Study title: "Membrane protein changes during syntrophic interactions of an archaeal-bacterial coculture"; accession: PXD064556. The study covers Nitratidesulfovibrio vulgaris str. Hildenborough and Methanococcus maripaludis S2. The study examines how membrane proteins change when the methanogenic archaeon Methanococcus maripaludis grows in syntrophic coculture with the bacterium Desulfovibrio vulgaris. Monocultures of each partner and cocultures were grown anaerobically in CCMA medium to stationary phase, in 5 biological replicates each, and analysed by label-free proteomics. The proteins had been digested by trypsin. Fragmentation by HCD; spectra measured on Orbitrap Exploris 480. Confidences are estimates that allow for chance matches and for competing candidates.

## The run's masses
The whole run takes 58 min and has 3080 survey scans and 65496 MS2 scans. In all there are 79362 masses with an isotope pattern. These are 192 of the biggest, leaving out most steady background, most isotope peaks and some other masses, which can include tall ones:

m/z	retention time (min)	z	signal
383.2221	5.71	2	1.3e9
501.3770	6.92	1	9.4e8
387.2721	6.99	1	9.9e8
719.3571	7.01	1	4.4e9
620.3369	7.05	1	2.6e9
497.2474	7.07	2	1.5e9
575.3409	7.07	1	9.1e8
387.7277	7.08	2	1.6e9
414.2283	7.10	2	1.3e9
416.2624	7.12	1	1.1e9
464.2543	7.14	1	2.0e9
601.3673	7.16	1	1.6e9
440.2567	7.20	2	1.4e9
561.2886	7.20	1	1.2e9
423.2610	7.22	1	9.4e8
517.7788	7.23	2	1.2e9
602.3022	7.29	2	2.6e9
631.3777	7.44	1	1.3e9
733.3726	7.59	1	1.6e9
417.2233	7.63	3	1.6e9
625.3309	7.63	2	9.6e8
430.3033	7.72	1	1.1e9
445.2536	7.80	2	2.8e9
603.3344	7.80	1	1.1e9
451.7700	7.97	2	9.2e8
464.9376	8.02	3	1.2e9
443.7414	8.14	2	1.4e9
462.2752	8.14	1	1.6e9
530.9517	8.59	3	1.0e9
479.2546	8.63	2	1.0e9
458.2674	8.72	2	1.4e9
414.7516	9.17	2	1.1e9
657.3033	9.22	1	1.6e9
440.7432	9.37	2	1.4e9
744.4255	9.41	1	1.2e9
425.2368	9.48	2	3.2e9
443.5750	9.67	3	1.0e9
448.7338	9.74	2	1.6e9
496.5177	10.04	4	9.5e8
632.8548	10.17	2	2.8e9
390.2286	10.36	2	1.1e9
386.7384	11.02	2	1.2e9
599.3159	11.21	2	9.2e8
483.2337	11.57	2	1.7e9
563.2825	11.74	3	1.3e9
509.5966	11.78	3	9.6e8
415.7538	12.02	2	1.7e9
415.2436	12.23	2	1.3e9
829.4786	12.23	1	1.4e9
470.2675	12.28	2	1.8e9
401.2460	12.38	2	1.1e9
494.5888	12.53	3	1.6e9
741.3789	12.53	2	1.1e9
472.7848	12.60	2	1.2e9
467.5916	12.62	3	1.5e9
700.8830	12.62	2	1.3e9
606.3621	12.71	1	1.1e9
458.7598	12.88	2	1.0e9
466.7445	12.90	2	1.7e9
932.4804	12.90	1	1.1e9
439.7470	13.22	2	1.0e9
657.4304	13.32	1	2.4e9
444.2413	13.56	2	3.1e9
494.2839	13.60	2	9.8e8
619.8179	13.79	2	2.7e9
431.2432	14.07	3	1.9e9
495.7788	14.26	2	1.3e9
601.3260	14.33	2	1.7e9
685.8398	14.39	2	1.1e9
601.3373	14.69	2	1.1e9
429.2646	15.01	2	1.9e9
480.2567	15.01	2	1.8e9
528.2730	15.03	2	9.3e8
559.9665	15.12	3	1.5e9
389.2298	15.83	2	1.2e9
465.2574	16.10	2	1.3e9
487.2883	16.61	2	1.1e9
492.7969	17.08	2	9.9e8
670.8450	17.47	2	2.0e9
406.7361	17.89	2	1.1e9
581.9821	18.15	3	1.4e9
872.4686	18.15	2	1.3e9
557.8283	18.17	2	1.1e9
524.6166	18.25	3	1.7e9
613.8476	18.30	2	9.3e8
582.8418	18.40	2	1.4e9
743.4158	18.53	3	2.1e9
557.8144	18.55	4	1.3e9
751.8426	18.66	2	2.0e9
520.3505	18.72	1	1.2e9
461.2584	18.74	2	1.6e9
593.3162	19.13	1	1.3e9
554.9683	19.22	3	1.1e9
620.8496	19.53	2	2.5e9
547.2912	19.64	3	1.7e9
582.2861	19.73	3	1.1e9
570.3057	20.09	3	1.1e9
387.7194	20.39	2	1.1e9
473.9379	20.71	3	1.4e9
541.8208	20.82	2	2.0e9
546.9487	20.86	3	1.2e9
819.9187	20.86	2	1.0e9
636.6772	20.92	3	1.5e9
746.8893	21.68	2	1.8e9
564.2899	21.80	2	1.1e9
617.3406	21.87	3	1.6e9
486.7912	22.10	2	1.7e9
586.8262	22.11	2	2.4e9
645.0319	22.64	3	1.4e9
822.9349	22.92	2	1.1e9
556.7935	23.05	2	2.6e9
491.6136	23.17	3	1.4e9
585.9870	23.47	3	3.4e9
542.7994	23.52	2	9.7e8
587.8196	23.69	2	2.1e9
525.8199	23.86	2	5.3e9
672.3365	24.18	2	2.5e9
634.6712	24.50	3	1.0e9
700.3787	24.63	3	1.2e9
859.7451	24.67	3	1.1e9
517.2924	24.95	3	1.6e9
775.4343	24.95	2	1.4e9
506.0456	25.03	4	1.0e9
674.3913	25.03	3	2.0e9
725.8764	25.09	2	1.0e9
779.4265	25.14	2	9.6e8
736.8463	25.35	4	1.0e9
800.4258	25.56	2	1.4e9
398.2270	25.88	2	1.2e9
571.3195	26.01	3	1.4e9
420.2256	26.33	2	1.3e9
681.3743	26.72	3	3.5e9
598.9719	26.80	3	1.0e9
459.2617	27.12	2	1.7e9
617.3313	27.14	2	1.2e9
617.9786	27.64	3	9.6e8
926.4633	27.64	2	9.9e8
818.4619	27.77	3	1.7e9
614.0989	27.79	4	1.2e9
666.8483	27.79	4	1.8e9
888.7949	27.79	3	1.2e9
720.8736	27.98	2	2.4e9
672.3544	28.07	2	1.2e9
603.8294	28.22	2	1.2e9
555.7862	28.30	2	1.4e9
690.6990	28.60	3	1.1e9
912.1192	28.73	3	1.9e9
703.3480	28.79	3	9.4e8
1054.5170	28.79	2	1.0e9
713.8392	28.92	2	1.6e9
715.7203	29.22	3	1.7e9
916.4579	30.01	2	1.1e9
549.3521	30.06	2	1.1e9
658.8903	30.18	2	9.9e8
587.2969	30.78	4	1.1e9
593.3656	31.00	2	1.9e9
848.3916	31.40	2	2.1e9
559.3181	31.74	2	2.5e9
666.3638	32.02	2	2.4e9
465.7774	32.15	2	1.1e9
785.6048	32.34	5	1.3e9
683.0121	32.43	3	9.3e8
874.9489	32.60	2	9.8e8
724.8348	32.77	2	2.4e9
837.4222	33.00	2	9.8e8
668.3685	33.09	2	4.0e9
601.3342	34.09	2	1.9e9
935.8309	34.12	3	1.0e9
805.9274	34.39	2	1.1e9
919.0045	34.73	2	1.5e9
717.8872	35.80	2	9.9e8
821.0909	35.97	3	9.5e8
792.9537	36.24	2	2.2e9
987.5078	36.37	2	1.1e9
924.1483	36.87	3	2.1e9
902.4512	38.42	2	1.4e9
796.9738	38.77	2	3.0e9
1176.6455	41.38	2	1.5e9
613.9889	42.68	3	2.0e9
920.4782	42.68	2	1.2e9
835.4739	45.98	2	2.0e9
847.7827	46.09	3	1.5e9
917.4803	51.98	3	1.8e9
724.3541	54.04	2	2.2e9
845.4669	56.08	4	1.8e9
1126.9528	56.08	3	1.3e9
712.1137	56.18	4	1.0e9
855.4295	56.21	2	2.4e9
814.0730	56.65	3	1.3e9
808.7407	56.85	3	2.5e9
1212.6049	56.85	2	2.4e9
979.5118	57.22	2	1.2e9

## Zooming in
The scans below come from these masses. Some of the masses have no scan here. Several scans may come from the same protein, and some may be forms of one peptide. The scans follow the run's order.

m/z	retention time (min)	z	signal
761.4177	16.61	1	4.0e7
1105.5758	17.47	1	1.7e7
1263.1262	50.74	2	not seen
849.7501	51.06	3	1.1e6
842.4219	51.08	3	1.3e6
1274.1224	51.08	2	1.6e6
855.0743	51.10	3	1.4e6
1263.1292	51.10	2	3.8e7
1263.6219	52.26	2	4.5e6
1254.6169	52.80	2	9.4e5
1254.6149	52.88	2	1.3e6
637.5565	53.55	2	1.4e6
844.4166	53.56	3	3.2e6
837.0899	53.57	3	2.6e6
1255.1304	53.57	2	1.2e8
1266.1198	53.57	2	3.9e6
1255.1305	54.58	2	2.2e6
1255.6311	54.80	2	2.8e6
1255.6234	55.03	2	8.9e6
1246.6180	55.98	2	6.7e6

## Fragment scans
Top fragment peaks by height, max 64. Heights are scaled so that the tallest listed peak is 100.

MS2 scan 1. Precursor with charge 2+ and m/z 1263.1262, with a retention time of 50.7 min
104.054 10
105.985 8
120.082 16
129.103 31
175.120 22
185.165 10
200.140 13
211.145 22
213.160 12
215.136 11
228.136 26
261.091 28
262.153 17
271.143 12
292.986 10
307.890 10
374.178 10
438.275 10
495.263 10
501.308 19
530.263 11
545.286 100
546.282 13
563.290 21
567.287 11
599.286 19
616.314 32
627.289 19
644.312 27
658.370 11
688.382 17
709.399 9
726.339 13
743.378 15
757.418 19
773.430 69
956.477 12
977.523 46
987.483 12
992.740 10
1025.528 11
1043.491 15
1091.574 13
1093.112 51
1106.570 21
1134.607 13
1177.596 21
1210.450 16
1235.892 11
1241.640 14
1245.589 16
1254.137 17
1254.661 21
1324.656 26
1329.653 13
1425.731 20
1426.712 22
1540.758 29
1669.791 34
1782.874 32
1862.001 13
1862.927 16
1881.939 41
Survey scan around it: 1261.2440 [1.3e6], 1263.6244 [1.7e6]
Ranking:
- MELNGVVIEDTFAEGFPIW(ox)VSR (leaning)
Annotated peaks: 175.120 -> y1; 262.153 -> y2; 563.290 -> y4; 773.430 -> y6; 977.523 -> y8; 1106.570 -> y9; 1177.596 -> y10; 1324.656 -> y11; 1425.731 -> y12; 1540.758 -> y13; 1669.791 -> y14; 1782.874 -> y15; 1881.939 -> y16; 261.091 -> b2; 374.178 -> b3; 644.312 -> b6; 743.378 -> b7; 545.286 -> y4-H2O; 658.370 -> y5-H2O; 627.289 -> b6-NH3; 726.339 -> b7-NH3; 616.314 -> a6; 1254.137 -> precursor-H2O(2+); 185.165 -> internal-VI-CO; 200.140 -> internal-LN-CO; 211.145 -> internal-PI; 213.160 -> internal-VI; 228.136 -> internal-LN; 271.143 -> internal-NGV; 104.054 -> imm. M; 120.082 -> imm. F

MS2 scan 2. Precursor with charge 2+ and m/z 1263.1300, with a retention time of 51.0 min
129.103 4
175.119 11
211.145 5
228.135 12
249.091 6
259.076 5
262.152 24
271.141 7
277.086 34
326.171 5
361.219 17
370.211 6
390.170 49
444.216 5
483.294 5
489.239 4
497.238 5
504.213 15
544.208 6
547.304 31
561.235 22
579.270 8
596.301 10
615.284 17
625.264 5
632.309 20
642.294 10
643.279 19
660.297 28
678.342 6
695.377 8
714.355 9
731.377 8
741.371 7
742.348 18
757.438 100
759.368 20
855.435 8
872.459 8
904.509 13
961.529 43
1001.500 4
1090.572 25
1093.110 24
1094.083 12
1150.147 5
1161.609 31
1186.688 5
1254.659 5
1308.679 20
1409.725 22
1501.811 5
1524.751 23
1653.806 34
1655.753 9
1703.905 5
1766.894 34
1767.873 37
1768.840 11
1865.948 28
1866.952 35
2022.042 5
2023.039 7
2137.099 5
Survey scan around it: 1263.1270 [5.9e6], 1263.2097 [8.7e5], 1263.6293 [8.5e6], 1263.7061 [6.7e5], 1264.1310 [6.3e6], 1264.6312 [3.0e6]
Ranking:
- M(ox)ELNGVVIEDTFAEGFPIWVSR (confident)
Annotated peaks: 175.119 -> y1; 262.152 -> y2; 361.219 -> y3; 547.304 -> y4; 757.438 -> y6; 904.509 -> y7; 961.529 -> y8; 1090.572 -> y9; 1161.609 -> y10; 1308.679 -> y11; 1409.725 -> y12; 1524.751 -> y13; 1653.806 -> y14; 1766.894 -> y15; 1865.948 -> y16; 2022.042 -> y18; 277.086 -> b2; 390.170 -> b3; 504.213 -> b4; 561.235 -> b5; 759.368 -> b7; 872.459 -> b8; 1001.500 -> b9; 259.076 -> b2-H2O; 326.171 -> b3-CH4SO; 497.238 -> b5-CH4SO; 544.208 -> b5-NH3; 642.294 -> b6-H2O; 643.279 -> b6-NH3; 695.377 -> b7-CH4SO; 742.348 -> b7-NH3; 855.435 -> b8-NH3; 249.091 -> a2; 731.377 -> a7; 211.145 -> internal-PI; 228.135 -> internal-LN; 271.141 -> internal-NGV; 370.211 -> internal-NGVV; 1866.952 -> y16 iso1; 2023.039 -> y18 iso1

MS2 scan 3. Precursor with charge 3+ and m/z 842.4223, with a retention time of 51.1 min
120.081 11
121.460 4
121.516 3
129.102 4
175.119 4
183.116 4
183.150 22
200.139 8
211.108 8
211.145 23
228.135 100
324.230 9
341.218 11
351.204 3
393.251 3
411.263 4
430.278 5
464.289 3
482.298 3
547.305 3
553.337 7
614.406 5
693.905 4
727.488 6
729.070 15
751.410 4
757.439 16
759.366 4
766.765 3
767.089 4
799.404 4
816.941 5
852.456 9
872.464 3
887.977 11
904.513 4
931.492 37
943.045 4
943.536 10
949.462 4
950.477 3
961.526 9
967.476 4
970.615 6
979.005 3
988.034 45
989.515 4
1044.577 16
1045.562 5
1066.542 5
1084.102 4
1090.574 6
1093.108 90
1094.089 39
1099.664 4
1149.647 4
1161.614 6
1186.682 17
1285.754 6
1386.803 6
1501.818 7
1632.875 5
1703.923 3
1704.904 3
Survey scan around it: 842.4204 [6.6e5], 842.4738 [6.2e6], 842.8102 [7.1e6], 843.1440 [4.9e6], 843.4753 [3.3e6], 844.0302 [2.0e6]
Same neutral mass as scan 2, in a different charge state and at about the same time. Shared peaks include scan 2's b8, y1, y4, y6, y7, y8, y9 and y10.
Ranking:
- M(ox)ELNGVVIEDTFAEGFPIWVSR (fairly confident)
Annotated peaks: 175.119 -> y1; 547.305 -> y4; 757.439 -> y6; 904.513 -> y7; 961.526 -> y8; 1090.574 -> y9; 1161.614 -> y10; 759.366 -> b7; 872.464 -> b8; 943.536 -> y8-H2O; 120.081 -> imm. F
Likely co-fragmented peptide: LNIPIISAAMDTVSEKDLAIALAR, charge 3, m/z 842.47; its peaks: 228.135 -> b2; 341.218 -> b3; 430.278 -> y4; 614.406 -> y6; 727.488 -> y7; 970.615 -> y9; 1186.682 -> y11; 1285.754 -> y12; 1386.803 -> y13; 1632.875 -> y15

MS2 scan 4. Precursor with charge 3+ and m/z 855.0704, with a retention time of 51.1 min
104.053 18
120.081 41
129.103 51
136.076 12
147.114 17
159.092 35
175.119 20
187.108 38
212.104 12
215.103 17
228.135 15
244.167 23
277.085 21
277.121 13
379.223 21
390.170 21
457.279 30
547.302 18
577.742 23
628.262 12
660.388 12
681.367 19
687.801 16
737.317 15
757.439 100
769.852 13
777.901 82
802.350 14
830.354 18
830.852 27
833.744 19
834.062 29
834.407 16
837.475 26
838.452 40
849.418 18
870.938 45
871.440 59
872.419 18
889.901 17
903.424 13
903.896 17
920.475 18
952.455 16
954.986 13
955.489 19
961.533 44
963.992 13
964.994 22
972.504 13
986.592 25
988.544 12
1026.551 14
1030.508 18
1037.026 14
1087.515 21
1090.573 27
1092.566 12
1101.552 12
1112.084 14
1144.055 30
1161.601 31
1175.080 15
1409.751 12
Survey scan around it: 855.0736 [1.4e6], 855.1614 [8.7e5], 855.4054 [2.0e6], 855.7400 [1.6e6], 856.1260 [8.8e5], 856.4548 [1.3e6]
Relative to scan 2, this peptide measures about 37.94 Da heavier. The peaks in common include that scan's b2, b3, y1, y4, y6, y8, y9 and y10.
Ranking:
- M(ox)ELNGVVIEDTFAEGFPIWVSR plus a calcium ion in place of two protons (+37.947 Da), site not determined (fairly confident)
Annotated peaks: 175.119 -> y1; 547.302 -> y4; 660.388 -> y5; 757.439 -> y6; 379.223 -> y6(2+); 961.533 -> y8; 1090.573 -> y9; 1161.601 -> y10; 952.455 -> y16(2+); 1030.508 -> y18(2+); 1087.515 -> y19(2+); 1144.055 -> y20(2+); 277.085 -> b2; 390.170 -> b3; 104.053 -> imm. M; 120.081 -> imm. F; 159.092 -> imm. W

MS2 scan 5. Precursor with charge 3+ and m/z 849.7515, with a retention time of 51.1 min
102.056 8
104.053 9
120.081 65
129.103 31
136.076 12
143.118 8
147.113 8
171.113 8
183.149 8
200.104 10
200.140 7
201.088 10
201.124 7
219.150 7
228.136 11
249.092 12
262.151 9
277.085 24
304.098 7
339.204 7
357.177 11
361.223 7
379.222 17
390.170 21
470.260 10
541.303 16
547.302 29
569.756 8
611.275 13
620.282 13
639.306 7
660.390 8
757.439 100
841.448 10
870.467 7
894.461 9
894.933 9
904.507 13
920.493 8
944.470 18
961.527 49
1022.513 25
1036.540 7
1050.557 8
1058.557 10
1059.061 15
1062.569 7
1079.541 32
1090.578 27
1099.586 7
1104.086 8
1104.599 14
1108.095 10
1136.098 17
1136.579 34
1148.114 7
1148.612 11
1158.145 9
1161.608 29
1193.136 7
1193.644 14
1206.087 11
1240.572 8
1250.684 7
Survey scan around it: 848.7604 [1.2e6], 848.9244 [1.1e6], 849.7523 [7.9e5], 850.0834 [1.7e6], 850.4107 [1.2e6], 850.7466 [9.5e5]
Compared with scan 2, this peptide measures about 21.99 Da heavier. Shared peaks include scan 2's y2, y3, y4, y6, y7, y8, y9 and y10.
Ranking:
- M(ox)ELNGVVIEDTFAEGFPIWVSR, carrying a sodium ion in place of a proton (+21.982 Da) at an undetermined site (fairly confident)
Annotated peaks: 262.151 -> y2; 361.223 -> y3; 547.302 -> y4; 660.390 -> y5; 757.439 -> y6; 379.222 -> y6(2+); 904.507 -> y7; 961.527 -> y8; 1090.578 -> y9; 1161.608 -> y10; 894.933 -> y15(2+); 944.470 -> y16(2+); 1022.513 -> y18(2+); 1079.541 -> y19(2+); 277.085 -> b2; 390.170 -> b3; 249.092 -> a2; 200.140 -> internal-LN-CO; 201.088 -> internal-AE; 228.136 -> internal-LN; 357.177 -> internal-ELN; 102.056 -> imm. E; 104.053 -> imm. M; 120.081 -> imm. F

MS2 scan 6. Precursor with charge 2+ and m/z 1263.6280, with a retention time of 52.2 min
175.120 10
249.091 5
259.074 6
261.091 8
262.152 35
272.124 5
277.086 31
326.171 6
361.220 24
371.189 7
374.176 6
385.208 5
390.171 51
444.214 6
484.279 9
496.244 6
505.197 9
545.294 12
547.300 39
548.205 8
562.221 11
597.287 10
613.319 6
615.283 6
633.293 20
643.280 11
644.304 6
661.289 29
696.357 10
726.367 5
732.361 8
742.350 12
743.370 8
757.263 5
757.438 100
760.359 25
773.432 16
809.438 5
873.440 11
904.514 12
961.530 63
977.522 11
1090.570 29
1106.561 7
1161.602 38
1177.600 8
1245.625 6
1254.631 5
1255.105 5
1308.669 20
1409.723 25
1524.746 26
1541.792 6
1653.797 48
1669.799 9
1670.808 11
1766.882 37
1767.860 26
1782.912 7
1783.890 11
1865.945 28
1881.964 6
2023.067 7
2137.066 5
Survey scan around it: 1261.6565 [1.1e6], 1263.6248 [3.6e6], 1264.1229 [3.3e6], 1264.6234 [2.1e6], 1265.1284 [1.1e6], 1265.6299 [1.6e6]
Compared with scan 2, the neutral mass is about 1.00 Da heavier. Shared peaks include scan 2's y9, y10, y11, y12, y13, y14, y15 and y16. Moved by the same mass: scan 2's b4 to 505.197, b5 to 562.221, b7 to 760.359, b8 to 873.440.
Ranking:
- M(ox)ELN(deam)GVVIEDTFAEGFPIWVSR (confident)
Annotated peaks: 175.120 -> y1; 262.152 -> y2; 361.220 -> y3; 547.300 -> y4; 757.438 -> y6; 904.514 -> y7; 961.530 -> y8; 1090.570 -> y9; 1161.602 -> y10; 1308.669 -> y11; 1409.723 -> y12; 1524.746 -> y13; 1653.797 -> y14; 1766.882 -> y15; 1865.945 -> y16; 2137.066 -> y19; 277.086 -> b2; 390.171 -> b3; 505.197 -> b4; 562.221 -> b5; 661.289 -> b6; 760.359 -> b7; 873.440 -> b8; 696.357 -> y12-H2O(2+); 259.074 -> b2-H2O; 326.171 -> b3-CH4SO; 597.287 -> b6-CH4SO; 643.280 -> b6-H2O; 742.350 -> b7-H2O; 809.438 -> b8-CH4SO; 249.091 -> a2; 633.293 -> a6; 732.361 -> a7; 1255.105 -> precursor-NH3(2+); 272.124 -> internal-N(deam)GV; 385.208 -> internal-LN(deam)GV

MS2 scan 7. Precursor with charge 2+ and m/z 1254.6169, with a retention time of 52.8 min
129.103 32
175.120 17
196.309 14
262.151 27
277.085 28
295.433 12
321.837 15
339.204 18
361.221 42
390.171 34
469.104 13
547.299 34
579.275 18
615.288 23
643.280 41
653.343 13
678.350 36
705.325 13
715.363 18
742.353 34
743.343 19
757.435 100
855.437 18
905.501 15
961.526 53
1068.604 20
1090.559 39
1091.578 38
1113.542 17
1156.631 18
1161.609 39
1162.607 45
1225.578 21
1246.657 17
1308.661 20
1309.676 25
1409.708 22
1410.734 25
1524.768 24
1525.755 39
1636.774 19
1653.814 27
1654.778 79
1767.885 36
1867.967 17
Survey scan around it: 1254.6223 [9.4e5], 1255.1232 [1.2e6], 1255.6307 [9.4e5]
Compared with scan 3, this peptide measures about 17.03 Da lighter. Recurring here: that scan's y1, y4, y6, y8, y9 and y10. Moved by the same mass: scan 3's b7 to 742.353, b8 to 855.437.
Ranking:
- M(ox)ELN(-nh3)GVVIEDTFAEGFPIWVSR (leaning)
Annotated peaks: 175.120 -> y1; 262.151 -> y2; 361.221 -> y3; 547.299 -> y4; 757.435 -> y6; 961.526 -> y8; 1090.559 -> y9; 1161.609 -> y10; 1308.661 -> y11; 1409.708 -> y12; 1524.768 -> y13; 1653.814 -> y14; 277.085 -> b2; 390.171 -> b3; 643.280 -> b6; 742.353 -> b7; 855.437 -> b8; 1636.774 -> y14-NH3; 579.275 -> b6-CH4SO; 678.350 -> b7-CH4SO; 1162.607 -> y10 iso1; 1309.676 -> y11 iso1

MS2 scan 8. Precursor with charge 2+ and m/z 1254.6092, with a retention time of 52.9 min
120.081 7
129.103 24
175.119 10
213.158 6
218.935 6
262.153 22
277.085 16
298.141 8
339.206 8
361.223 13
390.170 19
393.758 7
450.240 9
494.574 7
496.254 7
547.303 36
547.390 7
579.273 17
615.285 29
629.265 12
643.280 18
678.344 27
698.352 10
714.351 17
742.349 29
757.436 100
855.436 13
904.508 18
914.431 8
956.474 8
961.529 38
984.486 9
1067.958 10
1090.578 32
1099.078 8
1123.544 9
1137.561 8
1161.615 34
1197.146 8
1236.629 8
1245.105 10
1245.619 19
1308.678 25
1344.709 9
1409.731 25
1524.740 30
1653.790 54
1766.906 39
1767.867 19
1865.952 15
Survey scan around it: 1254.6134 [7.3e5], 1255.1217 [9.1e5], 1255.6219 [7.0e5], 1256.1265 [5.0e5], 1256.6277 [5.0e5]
Compared with scan 3, this peptide measures about 17.04 Da lighter. Shared peaks include scan 3's y1, y4, y6, y7, y8, y9 and y10. Shifted by that mass: scan 3's b8 to 855.436.
Ranking:
- M(ox)ELN(-nh3)GVVIEDTFAEGFPIWVSR (leaning)
Annotated peaks: 175.119 -> y1; 262.153 -> y2; 361.223 -> y3; 547.303 -> y4; 757.436 -> y6; 904.508 -> y7; 961.529 -> y8; 1090.578 -> y9; 1161.615 -> y10; 1308.678 -> y11; 1409.731 -> y12; 1524.740 -> y13; 1653.790 -> y14; 1766.906 -> y15; 1865.952 -> y16; 277.085 -> b2; 390.170 -> b3; 643.280 -> b6; 742.349 -> b7; 855.436 -> b8; 984.486 -> b9; 615.285 -> a6; 714.351 -> a7; 1245.619 -> precursor-H2O(2+); 120.081 -> imm. F

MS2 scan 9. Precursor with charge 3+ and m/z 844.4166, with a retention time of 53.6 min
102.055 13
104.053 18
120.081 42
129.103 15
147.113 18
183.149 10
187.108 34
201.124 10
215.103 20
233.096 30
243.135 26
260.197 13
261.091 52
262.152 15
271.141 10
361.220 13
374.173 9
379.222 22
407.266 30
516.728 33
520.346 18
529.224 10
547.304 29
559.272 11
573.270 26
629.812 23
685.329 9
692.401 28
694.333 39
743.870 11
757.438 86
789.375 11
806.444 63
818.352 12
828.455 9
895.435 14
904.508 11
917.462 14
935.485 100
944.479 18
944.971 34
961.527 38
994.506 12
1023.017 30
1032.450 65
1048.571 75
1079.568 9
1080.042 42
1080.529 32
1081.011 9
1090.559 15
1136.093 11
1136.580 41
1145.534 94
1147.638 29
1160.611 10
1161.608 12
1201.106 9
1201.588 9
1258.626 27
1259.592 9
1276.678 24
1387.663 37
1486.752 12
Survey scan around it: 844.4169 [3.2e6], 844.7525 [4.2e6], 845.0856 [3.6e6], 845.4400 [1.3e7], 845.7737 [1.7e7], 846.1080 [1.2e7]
Relative to scan 5, the neutral mass is about 16.00 Da lighter. The peaks in common include that scan's y2, y3, y4, y6, y6(2+), y7, y8 and y10. Moved by the same mass: scan 5's b3 to 374.173.
Ranking:
- MELNGVVIEDTFAEGFPIWVSR and a sodium ion in place of a proton (+21.982 Da), position not fixed by the fragments (fairly confident)
Annotated peaks: 262.152 -> y2; 361.220 -> y3; 547.304 -> y4; 757.438 -> y6; 379.222 -> y6(2+); 904.508 -> y7; 961.527 -> y8; 1161.608 -> y10; 261.091 -> b2; 374.173 -> b3; 233.096 -> a2; 271.141 -> internal-NGV; 102.055 -> imm. E; 104.053 -> imm. M; 120.081 -> imm. F

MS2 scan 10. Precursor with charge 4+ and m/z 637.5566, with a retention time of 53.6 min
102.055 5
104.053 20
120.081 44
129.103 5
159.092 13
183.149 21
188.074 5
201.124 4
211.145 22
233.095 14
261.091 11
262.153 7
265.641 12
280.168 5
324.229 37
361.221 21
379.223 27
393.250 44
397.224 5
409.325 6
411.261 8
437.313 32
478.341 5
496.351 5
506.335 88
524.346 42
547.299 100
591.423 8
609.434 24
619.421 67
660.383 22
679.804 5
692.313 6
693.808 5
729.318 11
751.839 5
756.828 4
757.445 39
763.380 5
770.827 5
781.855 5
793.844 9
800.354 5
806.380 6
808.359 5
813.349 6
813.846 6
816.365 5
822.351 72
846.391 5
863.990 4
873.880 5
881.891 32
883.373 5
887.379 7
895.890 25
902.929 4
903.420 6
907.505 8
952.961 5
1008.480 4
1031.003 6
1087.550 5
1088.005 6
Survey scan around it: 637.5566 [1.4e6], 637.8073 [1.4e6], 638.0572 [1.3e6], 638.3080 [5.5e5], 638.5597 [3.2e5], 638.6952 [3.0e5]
Ranking:
- MELNGVVIEDTFAEGFPIWVSR plus a potassium ion in place of a proton (+37.956 Da), site not determined (tentative)
Annotated peaks: 262.153 -> y2; 361.221 -> y3; 547.299 -> y4; 660.383 -> y5; 757.445 -> y6; 379.223 -> y6(2+); 781.855 -> y13(2+); 846.391 -> y14(2+); 902.929 -> y15(2+); 261.091 -> b2; 265.641 -> y4-NH3(2+); 233.095 -> a2; 397.224 -> internal-PIW; 102.055 -> imm. E; 104.053 -> imm. M; 120.081 -> imm. F; 159.092 -> imm. W

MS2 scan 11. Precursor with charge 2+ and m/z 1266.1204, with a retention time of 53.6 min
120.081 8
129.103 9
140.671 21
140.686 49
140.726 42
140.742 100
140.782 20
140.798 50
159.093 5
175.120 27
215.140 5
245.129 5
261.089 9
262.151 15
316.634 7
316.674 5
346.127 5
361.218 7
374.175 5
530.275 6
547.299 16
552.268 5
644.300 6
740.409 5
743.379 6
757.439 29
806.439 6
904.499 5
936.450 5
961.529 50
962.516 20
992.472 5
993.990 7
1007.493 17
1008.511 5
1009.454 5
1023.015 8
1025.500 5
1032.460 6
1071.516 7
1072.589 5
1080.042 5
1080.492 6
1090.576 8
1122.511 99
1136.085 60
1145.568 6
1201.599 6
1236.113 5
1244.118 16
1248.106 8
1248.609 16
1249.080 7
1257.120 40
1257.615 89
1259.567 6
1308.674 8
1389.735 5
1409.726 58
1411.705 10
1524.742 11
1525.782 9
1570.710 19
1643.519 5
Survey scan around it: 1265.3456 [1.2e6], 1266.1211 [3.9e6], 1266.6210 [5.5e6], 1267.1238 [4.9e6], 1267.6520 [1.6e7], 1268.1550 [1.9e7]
Same neutral mass as scan 9, in a different charge state and at about the same time. Shared peaks include scan 9's b2, b3, y2, y3, y4, y6, y7 and y8.
Ranking:
- MELNGVVIEDTFAEGFPIWVSR plus a sodium ion in place of a proton (+21.982 Da), site not determined (fairly confident)
Annotated peaks: 175.120 -> y1; 262.151 -> y2; 361.218 -> y3; 547.299 -> y4; 757.439 -> y6; 904.499 -> y7; 961.529 -> y8; 1090.576 -> y9; 1308.674 -> y11; 1409.726 -> y12; 1524.742 -> y13; 993.990 -> y17(2+); 1136.085 -> y20(2+); 261.089 -> b2; 374.175 -> b3; 644.300 -> b6; 743.379 -> b7; 1007.493 -> b9; 1122.511 -> b10; 1570.710 -> b14; 245.129 -> y2-NH3; 530.275 -> y4-NH3; 740.409 -> y6-NH3; 1257.120 -> precursor-H2O(2+); 1257.615 -> precursor-NH3(2+); 120.081 -> imm. F; 159.093 -> imm. W

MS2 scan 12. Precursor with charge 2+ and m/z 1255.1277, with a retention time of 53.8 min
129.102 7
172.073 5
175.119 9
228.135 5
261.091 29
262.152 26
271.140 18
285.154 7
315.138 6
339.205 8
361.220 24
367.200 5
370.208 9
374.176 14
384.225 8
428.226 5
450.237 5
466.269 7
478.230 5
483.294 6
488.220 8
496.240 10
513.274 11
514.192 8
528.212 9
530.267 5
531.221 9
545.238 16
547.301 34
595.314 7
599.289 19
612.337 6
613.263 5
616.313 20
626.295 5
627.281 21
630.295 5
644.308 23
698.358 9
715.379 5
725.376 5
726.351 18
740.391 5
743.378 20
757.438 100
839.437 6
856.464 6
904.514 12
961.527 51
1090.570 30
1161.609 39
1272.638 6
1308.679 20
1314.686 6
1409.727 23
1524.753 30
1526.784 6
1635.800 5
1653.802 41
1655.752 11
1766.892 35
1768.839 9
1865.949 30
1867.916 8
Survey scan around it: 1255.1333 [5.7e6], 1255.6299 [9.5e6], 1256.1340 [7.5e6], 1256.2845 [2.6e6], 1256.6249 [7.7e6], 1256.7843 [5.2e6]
Against scan 3, this peptide measures about 16.00 Da lighter. Shared peaks include scan 3's y1, y4, y6, y7, y8, y9 and y10. Moved by the same mass: scan 3's b7 to 743.378, b8 to 856.464.
Ranking:
- MELNGVVIEDTFAEGFPIWVSR (confident)
Annotated peaks: 175.119 -> y1; 262.152 -> y2; 361.220 -> y3; 547.301 -> y4; 757.438 -> y6; 904.514 -> y7; 961.527 -> y8; 1090.570 -> y9; 1161.609 -> y10; 1308.679 -> y11; 1409.727 -> y12; 1524.753 -> y13; 1653.802 -> y14; 1766.892 -> y15; 1865.949 -> y16; 261.091 -> b2; 374.176 -> b3; 488.220 -> b4; 545.238 -> b5; 644.308 -> b6; 743.378 -> b7; 856.464 -> b8; 1635.800 -> y14-H2O; 528.212 -> b5-NH3; 626.295 -> b6-H2O; 627.281 -> b6-NH3; 726.351 -> b7-NH3; 839.437 -> b8-NH3; 616.313 -> a6; 715.379 -> a7; 172.073 -> internal-NG; 228.135 -> internal-LN; 271.140 -> internal-NGV; 370.208 -> internal-NGVV; 384.225 -> internal-LNGV

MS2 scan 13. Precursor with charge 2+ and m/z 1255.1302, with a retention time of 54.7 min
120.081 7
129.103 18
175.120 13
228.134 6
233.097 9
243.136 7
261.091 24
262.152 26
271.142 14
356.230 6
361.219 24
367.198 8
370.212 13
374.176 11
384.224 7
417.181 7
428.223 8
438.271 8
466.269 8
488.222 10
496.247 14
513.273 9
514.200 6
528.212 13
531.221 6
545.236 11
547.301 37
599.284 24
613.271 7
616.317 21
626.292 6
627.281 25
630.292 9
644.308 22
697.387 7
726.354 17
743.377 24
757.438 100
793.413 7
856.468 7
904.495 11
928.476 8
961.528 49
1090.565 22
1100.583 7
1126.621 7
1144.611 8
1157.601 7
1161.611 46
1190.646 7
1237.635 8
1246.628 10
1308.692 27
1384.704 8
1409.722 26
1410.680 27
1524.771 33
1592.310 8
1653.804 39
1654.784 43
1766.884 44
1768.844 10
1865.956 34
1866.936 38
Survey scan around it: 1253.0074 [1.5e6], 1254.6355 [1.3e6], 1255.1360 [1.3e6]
Same precursor as scan 12. Shared peaks include scan 12's y9, y10, y11, y12, y13, y14, y15 and y16.
Ranking:
- MELNGVVIEDTFAEGFPIWVSR (confident)
Annotated peaks: 175.120 -> y1; 262.152 -> y2; 361.219 -> y3; 547.301 -> y4; 757.438 -> y6; 904.495 -> y7; 961.528 -> y8; 1090.565 -> y9; 1161.611 -> y10; 1308.692 -> y11; 1409.722 -> y12; 1524.771 -> y13; 1653.804 -> y14; 1766.884 -> y15; 1865.956 -> y16; 261.091 -> b2; 374.176 -> b3; 488.222 -> b4; 545.236 -> b5; 644.308 -> b6; 743.377 -> b7; 856.468 -> b8; 528.212 -> b5-NH3; 626.292 -> b6-H2O; 627.281 -> b6-NH3; 726.354 -> b7-NH3; 233.097 -> a2; 616.317 -> a6; 1246.628 -> precursor-NH3(2+); 228.134 -> internal-LN; 243.136 -> internal-EL; 271.142 -> internal-NGV; 370.212 -> internal-NGVV; 384.224 -> internal-LNGV; 120.081 -> imm. F

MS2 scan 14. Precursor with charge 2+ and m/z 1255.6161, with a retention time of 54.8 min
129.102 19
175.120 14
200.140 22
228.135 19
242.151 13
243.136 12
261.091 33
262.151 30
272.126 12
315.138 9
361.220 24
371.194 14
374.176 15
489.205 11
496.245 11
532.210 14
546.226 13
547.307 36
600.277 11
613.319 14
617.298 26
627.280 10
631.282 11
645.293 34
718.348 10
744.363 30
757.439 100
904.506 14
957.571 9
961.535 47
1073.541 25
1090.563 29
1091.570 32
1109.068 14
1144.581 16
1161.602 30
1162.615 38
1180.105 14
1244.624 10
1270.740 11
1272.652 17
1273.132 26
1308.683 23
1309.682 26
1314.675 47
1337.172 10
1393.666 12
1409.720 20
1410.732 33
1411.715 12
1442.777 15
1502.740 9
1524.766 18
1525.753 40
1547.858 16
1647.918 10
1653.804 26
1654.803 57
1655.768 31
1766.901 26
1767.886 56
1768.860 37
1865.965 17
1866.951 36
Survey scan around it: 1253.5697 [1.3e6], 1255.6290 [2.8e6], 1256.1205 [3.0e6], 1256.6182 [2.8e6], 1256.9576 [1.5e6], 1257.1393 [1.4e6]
Against scan 13, this peptide measures about 0.97 Da heavier. Shared peaks include that scan's y9, y10, y11, y12, y13, y14, y15 and y16. Shifted by that mass: that scan's b4 to 489.205, b6 to 645.293, b7 to 744.363.
Ranking:
- MELN(deam)GVVIEDTFAEGFPIWVSR (confident)
Annotated peaks: 175.120 -> y1; 262.151 -> y2; 361.220 -> y3; 547.307 -> y4; 757.439 -> y6; 904.506 -> y7; 961.535 -> y8; 1090.563 -> y9; 1161.602 -> y10; 1308.683 -> y11; 1409.720 -> y12; 1524.766 -> y13; 1653.804 -> y14; 1766.901 -> y15; 1865.965 -> y16; 261.091 -> b2; 374.176 -> b3; 489.205 -> b4; 546.226 -> b5; 645.293 -> b6; 744.363 -> b7; 1073.541 -> y9-NH3; 1144.581 -> y10-NH3; 627.280 -> b6-H2O; 617.298 -> a6; 243.136 -> internal-EL; 272.126 -> internal-N(deam)GV; 371.194 -> internal-N(deam)GVV; 1091.570 -> y9 iso1; 1162.615 -> y10 iso1; 1309.682 -> y11 iso1; 1410.732 -> y12 iso1

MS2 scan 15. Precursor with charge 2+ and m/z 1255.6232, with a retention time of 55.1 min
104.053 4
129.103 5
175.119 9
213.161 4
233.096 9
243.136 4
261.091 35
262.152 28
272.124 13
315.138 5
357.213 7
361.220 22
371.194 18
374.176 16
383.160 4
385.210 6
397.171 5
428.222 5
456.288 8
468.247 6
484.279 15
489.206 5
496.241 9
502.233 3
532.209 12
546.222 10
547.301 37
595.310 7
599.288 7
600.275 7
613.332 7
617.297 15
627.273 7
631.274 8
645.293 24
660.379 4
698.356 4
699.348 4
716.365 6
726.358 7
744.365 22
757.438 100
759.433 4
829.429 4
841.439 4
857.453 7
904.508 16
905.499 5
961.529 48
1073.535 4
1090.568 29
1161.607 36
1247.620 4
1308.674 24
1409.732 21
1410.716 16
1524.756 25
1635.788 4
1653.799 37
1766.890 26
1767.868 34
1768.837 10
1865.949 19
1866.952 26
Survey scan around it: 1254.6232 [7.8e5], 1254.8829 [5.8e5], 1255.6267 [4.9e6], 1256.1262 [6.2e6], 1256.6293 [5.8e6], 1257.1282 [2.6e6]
The same precursor as scan 14 and at about the same time. Shared peaks include that scan's y9, y10, y11, y12, y13, y14, y15 and y16.
Ranking:
- MELN(deam)GVVIEDTFAEGFPIWVSR (confident)
Annotated peaks: 175.119 -> y1; 262.152 -> y2; 361.220 -> y3; 547.301 -> y4; 660.379 -> y5; 757.438 -> y6; 904.508 -> y7; 961.529 -> y8; 1090.568 -> y9; 1161.607 -> y10; 1308.674 -> y11; 1409.732 -> y12; 1524.756 -> y13; 1653.799 -> y14; 1766.890 -> y15; 1865.949 -> y16; 261.091 -> b2; 374.176 -> b3; 489.206 -> b4; 546.222 -> b5; 645.293 -> b6; 744.365 -> b7; 857.453 -> b8; 1073.535 -> y9-NH3; 1635.788 -> y14-H2O; 726.358 -> b7-H2O; 233.096 -> a2; 617.297 -> a6; 716.365 -> a7; 213.161 -> internal-VI; 243.136 -> internal-EL; 272.124 -> internal-N(deam)GV; 371.194 -> internal-N(deam)GVV; 385.210 -> internal-LN(deam)GV; 104.053 -> imm. M; 1866.952 -> y16 iso1

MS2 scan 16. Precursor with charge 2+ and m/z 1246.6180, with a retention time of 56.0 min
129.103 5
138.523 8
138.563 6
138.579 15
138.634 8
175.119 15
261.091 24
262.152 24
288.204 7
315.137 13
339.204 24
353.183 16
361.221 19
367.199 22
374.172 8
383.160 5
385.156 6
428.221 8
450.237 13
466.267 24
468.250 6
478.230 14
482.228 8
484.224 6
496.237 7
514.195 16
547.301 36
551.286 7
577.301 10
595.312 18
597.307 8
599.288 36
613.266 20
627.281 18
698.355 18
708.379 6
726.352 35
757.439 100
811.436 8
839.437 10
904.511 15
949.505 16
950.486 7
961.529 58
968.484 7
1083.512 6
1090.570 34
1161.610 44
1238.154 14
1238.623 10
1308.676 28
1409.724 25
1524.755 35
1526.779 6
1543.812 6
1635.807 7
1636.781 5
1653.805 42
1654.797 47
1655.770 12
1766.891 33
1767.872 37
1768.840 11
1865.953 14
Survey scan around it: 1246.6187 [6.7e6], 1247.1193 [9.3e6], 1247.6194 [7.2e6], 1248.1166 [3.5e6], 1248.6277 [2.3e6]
Against scan 12, the neutral mass is about 17.02 Da lighter. The peaks in common include that scan's y9, y10, y11, y12, y13, y14, y15 and y16. Shifted by that mass: scan 12's b6 to 627.281, b7 to 726.352, b8 to 839.437.
Ranking:
- MELN(-nh3)GVVIEDTFAEGFPIWVSR (leaning)
Annotated peaks: 175.119 -> y1; 262.152 -> y2; 361.221 -> y3; 547.301 -> y4; 757.439 -> y6; 904.511 -> y7; 961.529 -> y8; 1090.570 -> y9; 1161.610 -> y10; 1308.676 -> y11; 1409.724 -> y12; 1524.755 -> y13; 1653.805 -> y14; 1766.891 -> y15; 1865.953 -> y16; 261.091 -> b2; 374.172 -> b3; 627.281 -> b6; 726.352 -> b7; 839.437 -> b8; 968.484 -> b9; 1083.512 -> b10; 1636.781 -> y14-NH3; 599.288 -> a6; 698.355 -> a7; 811.436 -> a8; 353.183 -> internal-N(-nh3)GVV; 367.199 -> internal-LN(-nh3)GV; 1654.797 -> y14 iso1

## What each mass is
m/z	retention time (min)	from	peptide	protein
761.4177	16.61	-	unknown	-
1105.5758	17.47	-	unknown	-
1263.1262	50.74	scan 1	MELNGVVIEDTFAEGFPIW(ox)VSR (uncertain)	ftr, if the peptide is right
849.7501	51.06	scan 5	M(ox)ELNGVVIEDTFAEGFPIWVSR + a sodium ion in place of a proton (+21.982 Da) (site open)	ftr
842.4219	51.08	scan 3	M(ox)ELNGVVIEDTFAEGFPIWVSR	ftr
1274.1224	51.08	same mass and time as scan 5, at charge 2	M(ox)ELNGVVIEDTFAEGFPIWVSR and a sodium ion in place of a proton (+21.982 Da), position not fixed by the fragments	ftr
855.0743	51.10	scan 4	M(ox)ELNGVVIEDTFAEGFPIWVSR, carrying a calcium ion in place of two protons (+37.947 Da) at an undetermined site	ftr
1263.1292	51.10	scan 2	M(ox)ELNGVVIEDTFAEGFPIWVSR	ftr
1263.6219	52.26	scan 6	M(ox)ELN(deam)GVVIEDTFAEGFPIWVSR	ftr
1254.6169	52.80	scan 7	M(ox)ELN(-nh3)GVVIEDTFAEGFPIWVSR (uncertain)	ftr, if the peptide is right
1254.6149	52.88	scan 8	M(ox)ELN(-nh3)GVVIEDTFAEGFPIWVSR (uncertain)	ftr, if the peptide is right
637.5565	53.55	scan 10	MELNGVVIEDTFAEGFPIWVSR plus a potassium ion in place of a proton (+37.956 Da), site not determined (only a guess)	ftr, if the peptide is right
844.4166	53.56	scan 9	MELNGVVIEDTFAEGFPIWVSR, carrying a sodium ion in place of a proton (+21.982 Da) at an undetermined site	ftr
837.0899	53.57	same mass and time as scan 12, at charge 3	MELNGVVIEDTFAEGFPIWVSR	ftr
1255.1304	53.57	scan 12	MELNGVVIEDTFAEGFPIWVSR	ftr
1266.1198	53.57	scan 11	MELNGVVIEDTFAEGFPIWVSR and a sodium ion in place of a proton (+21.982 Da), position not fixed by the fragments	ftr
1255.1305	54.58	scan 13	MELNGVVIEDTFAEGFPIWVSR	ftr
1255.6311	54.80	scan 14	MELN(deam)GVVIEDTFAEGFPIWVSR	ftr
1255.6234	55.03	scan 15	MELN(deam)GVVIEDTFAEGFPIWVSR	ftr
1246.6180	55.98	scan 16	MELN(-nh3)GVVIEDTFAEGFPIWVSR (uncertain)	ftr, if the peptide is right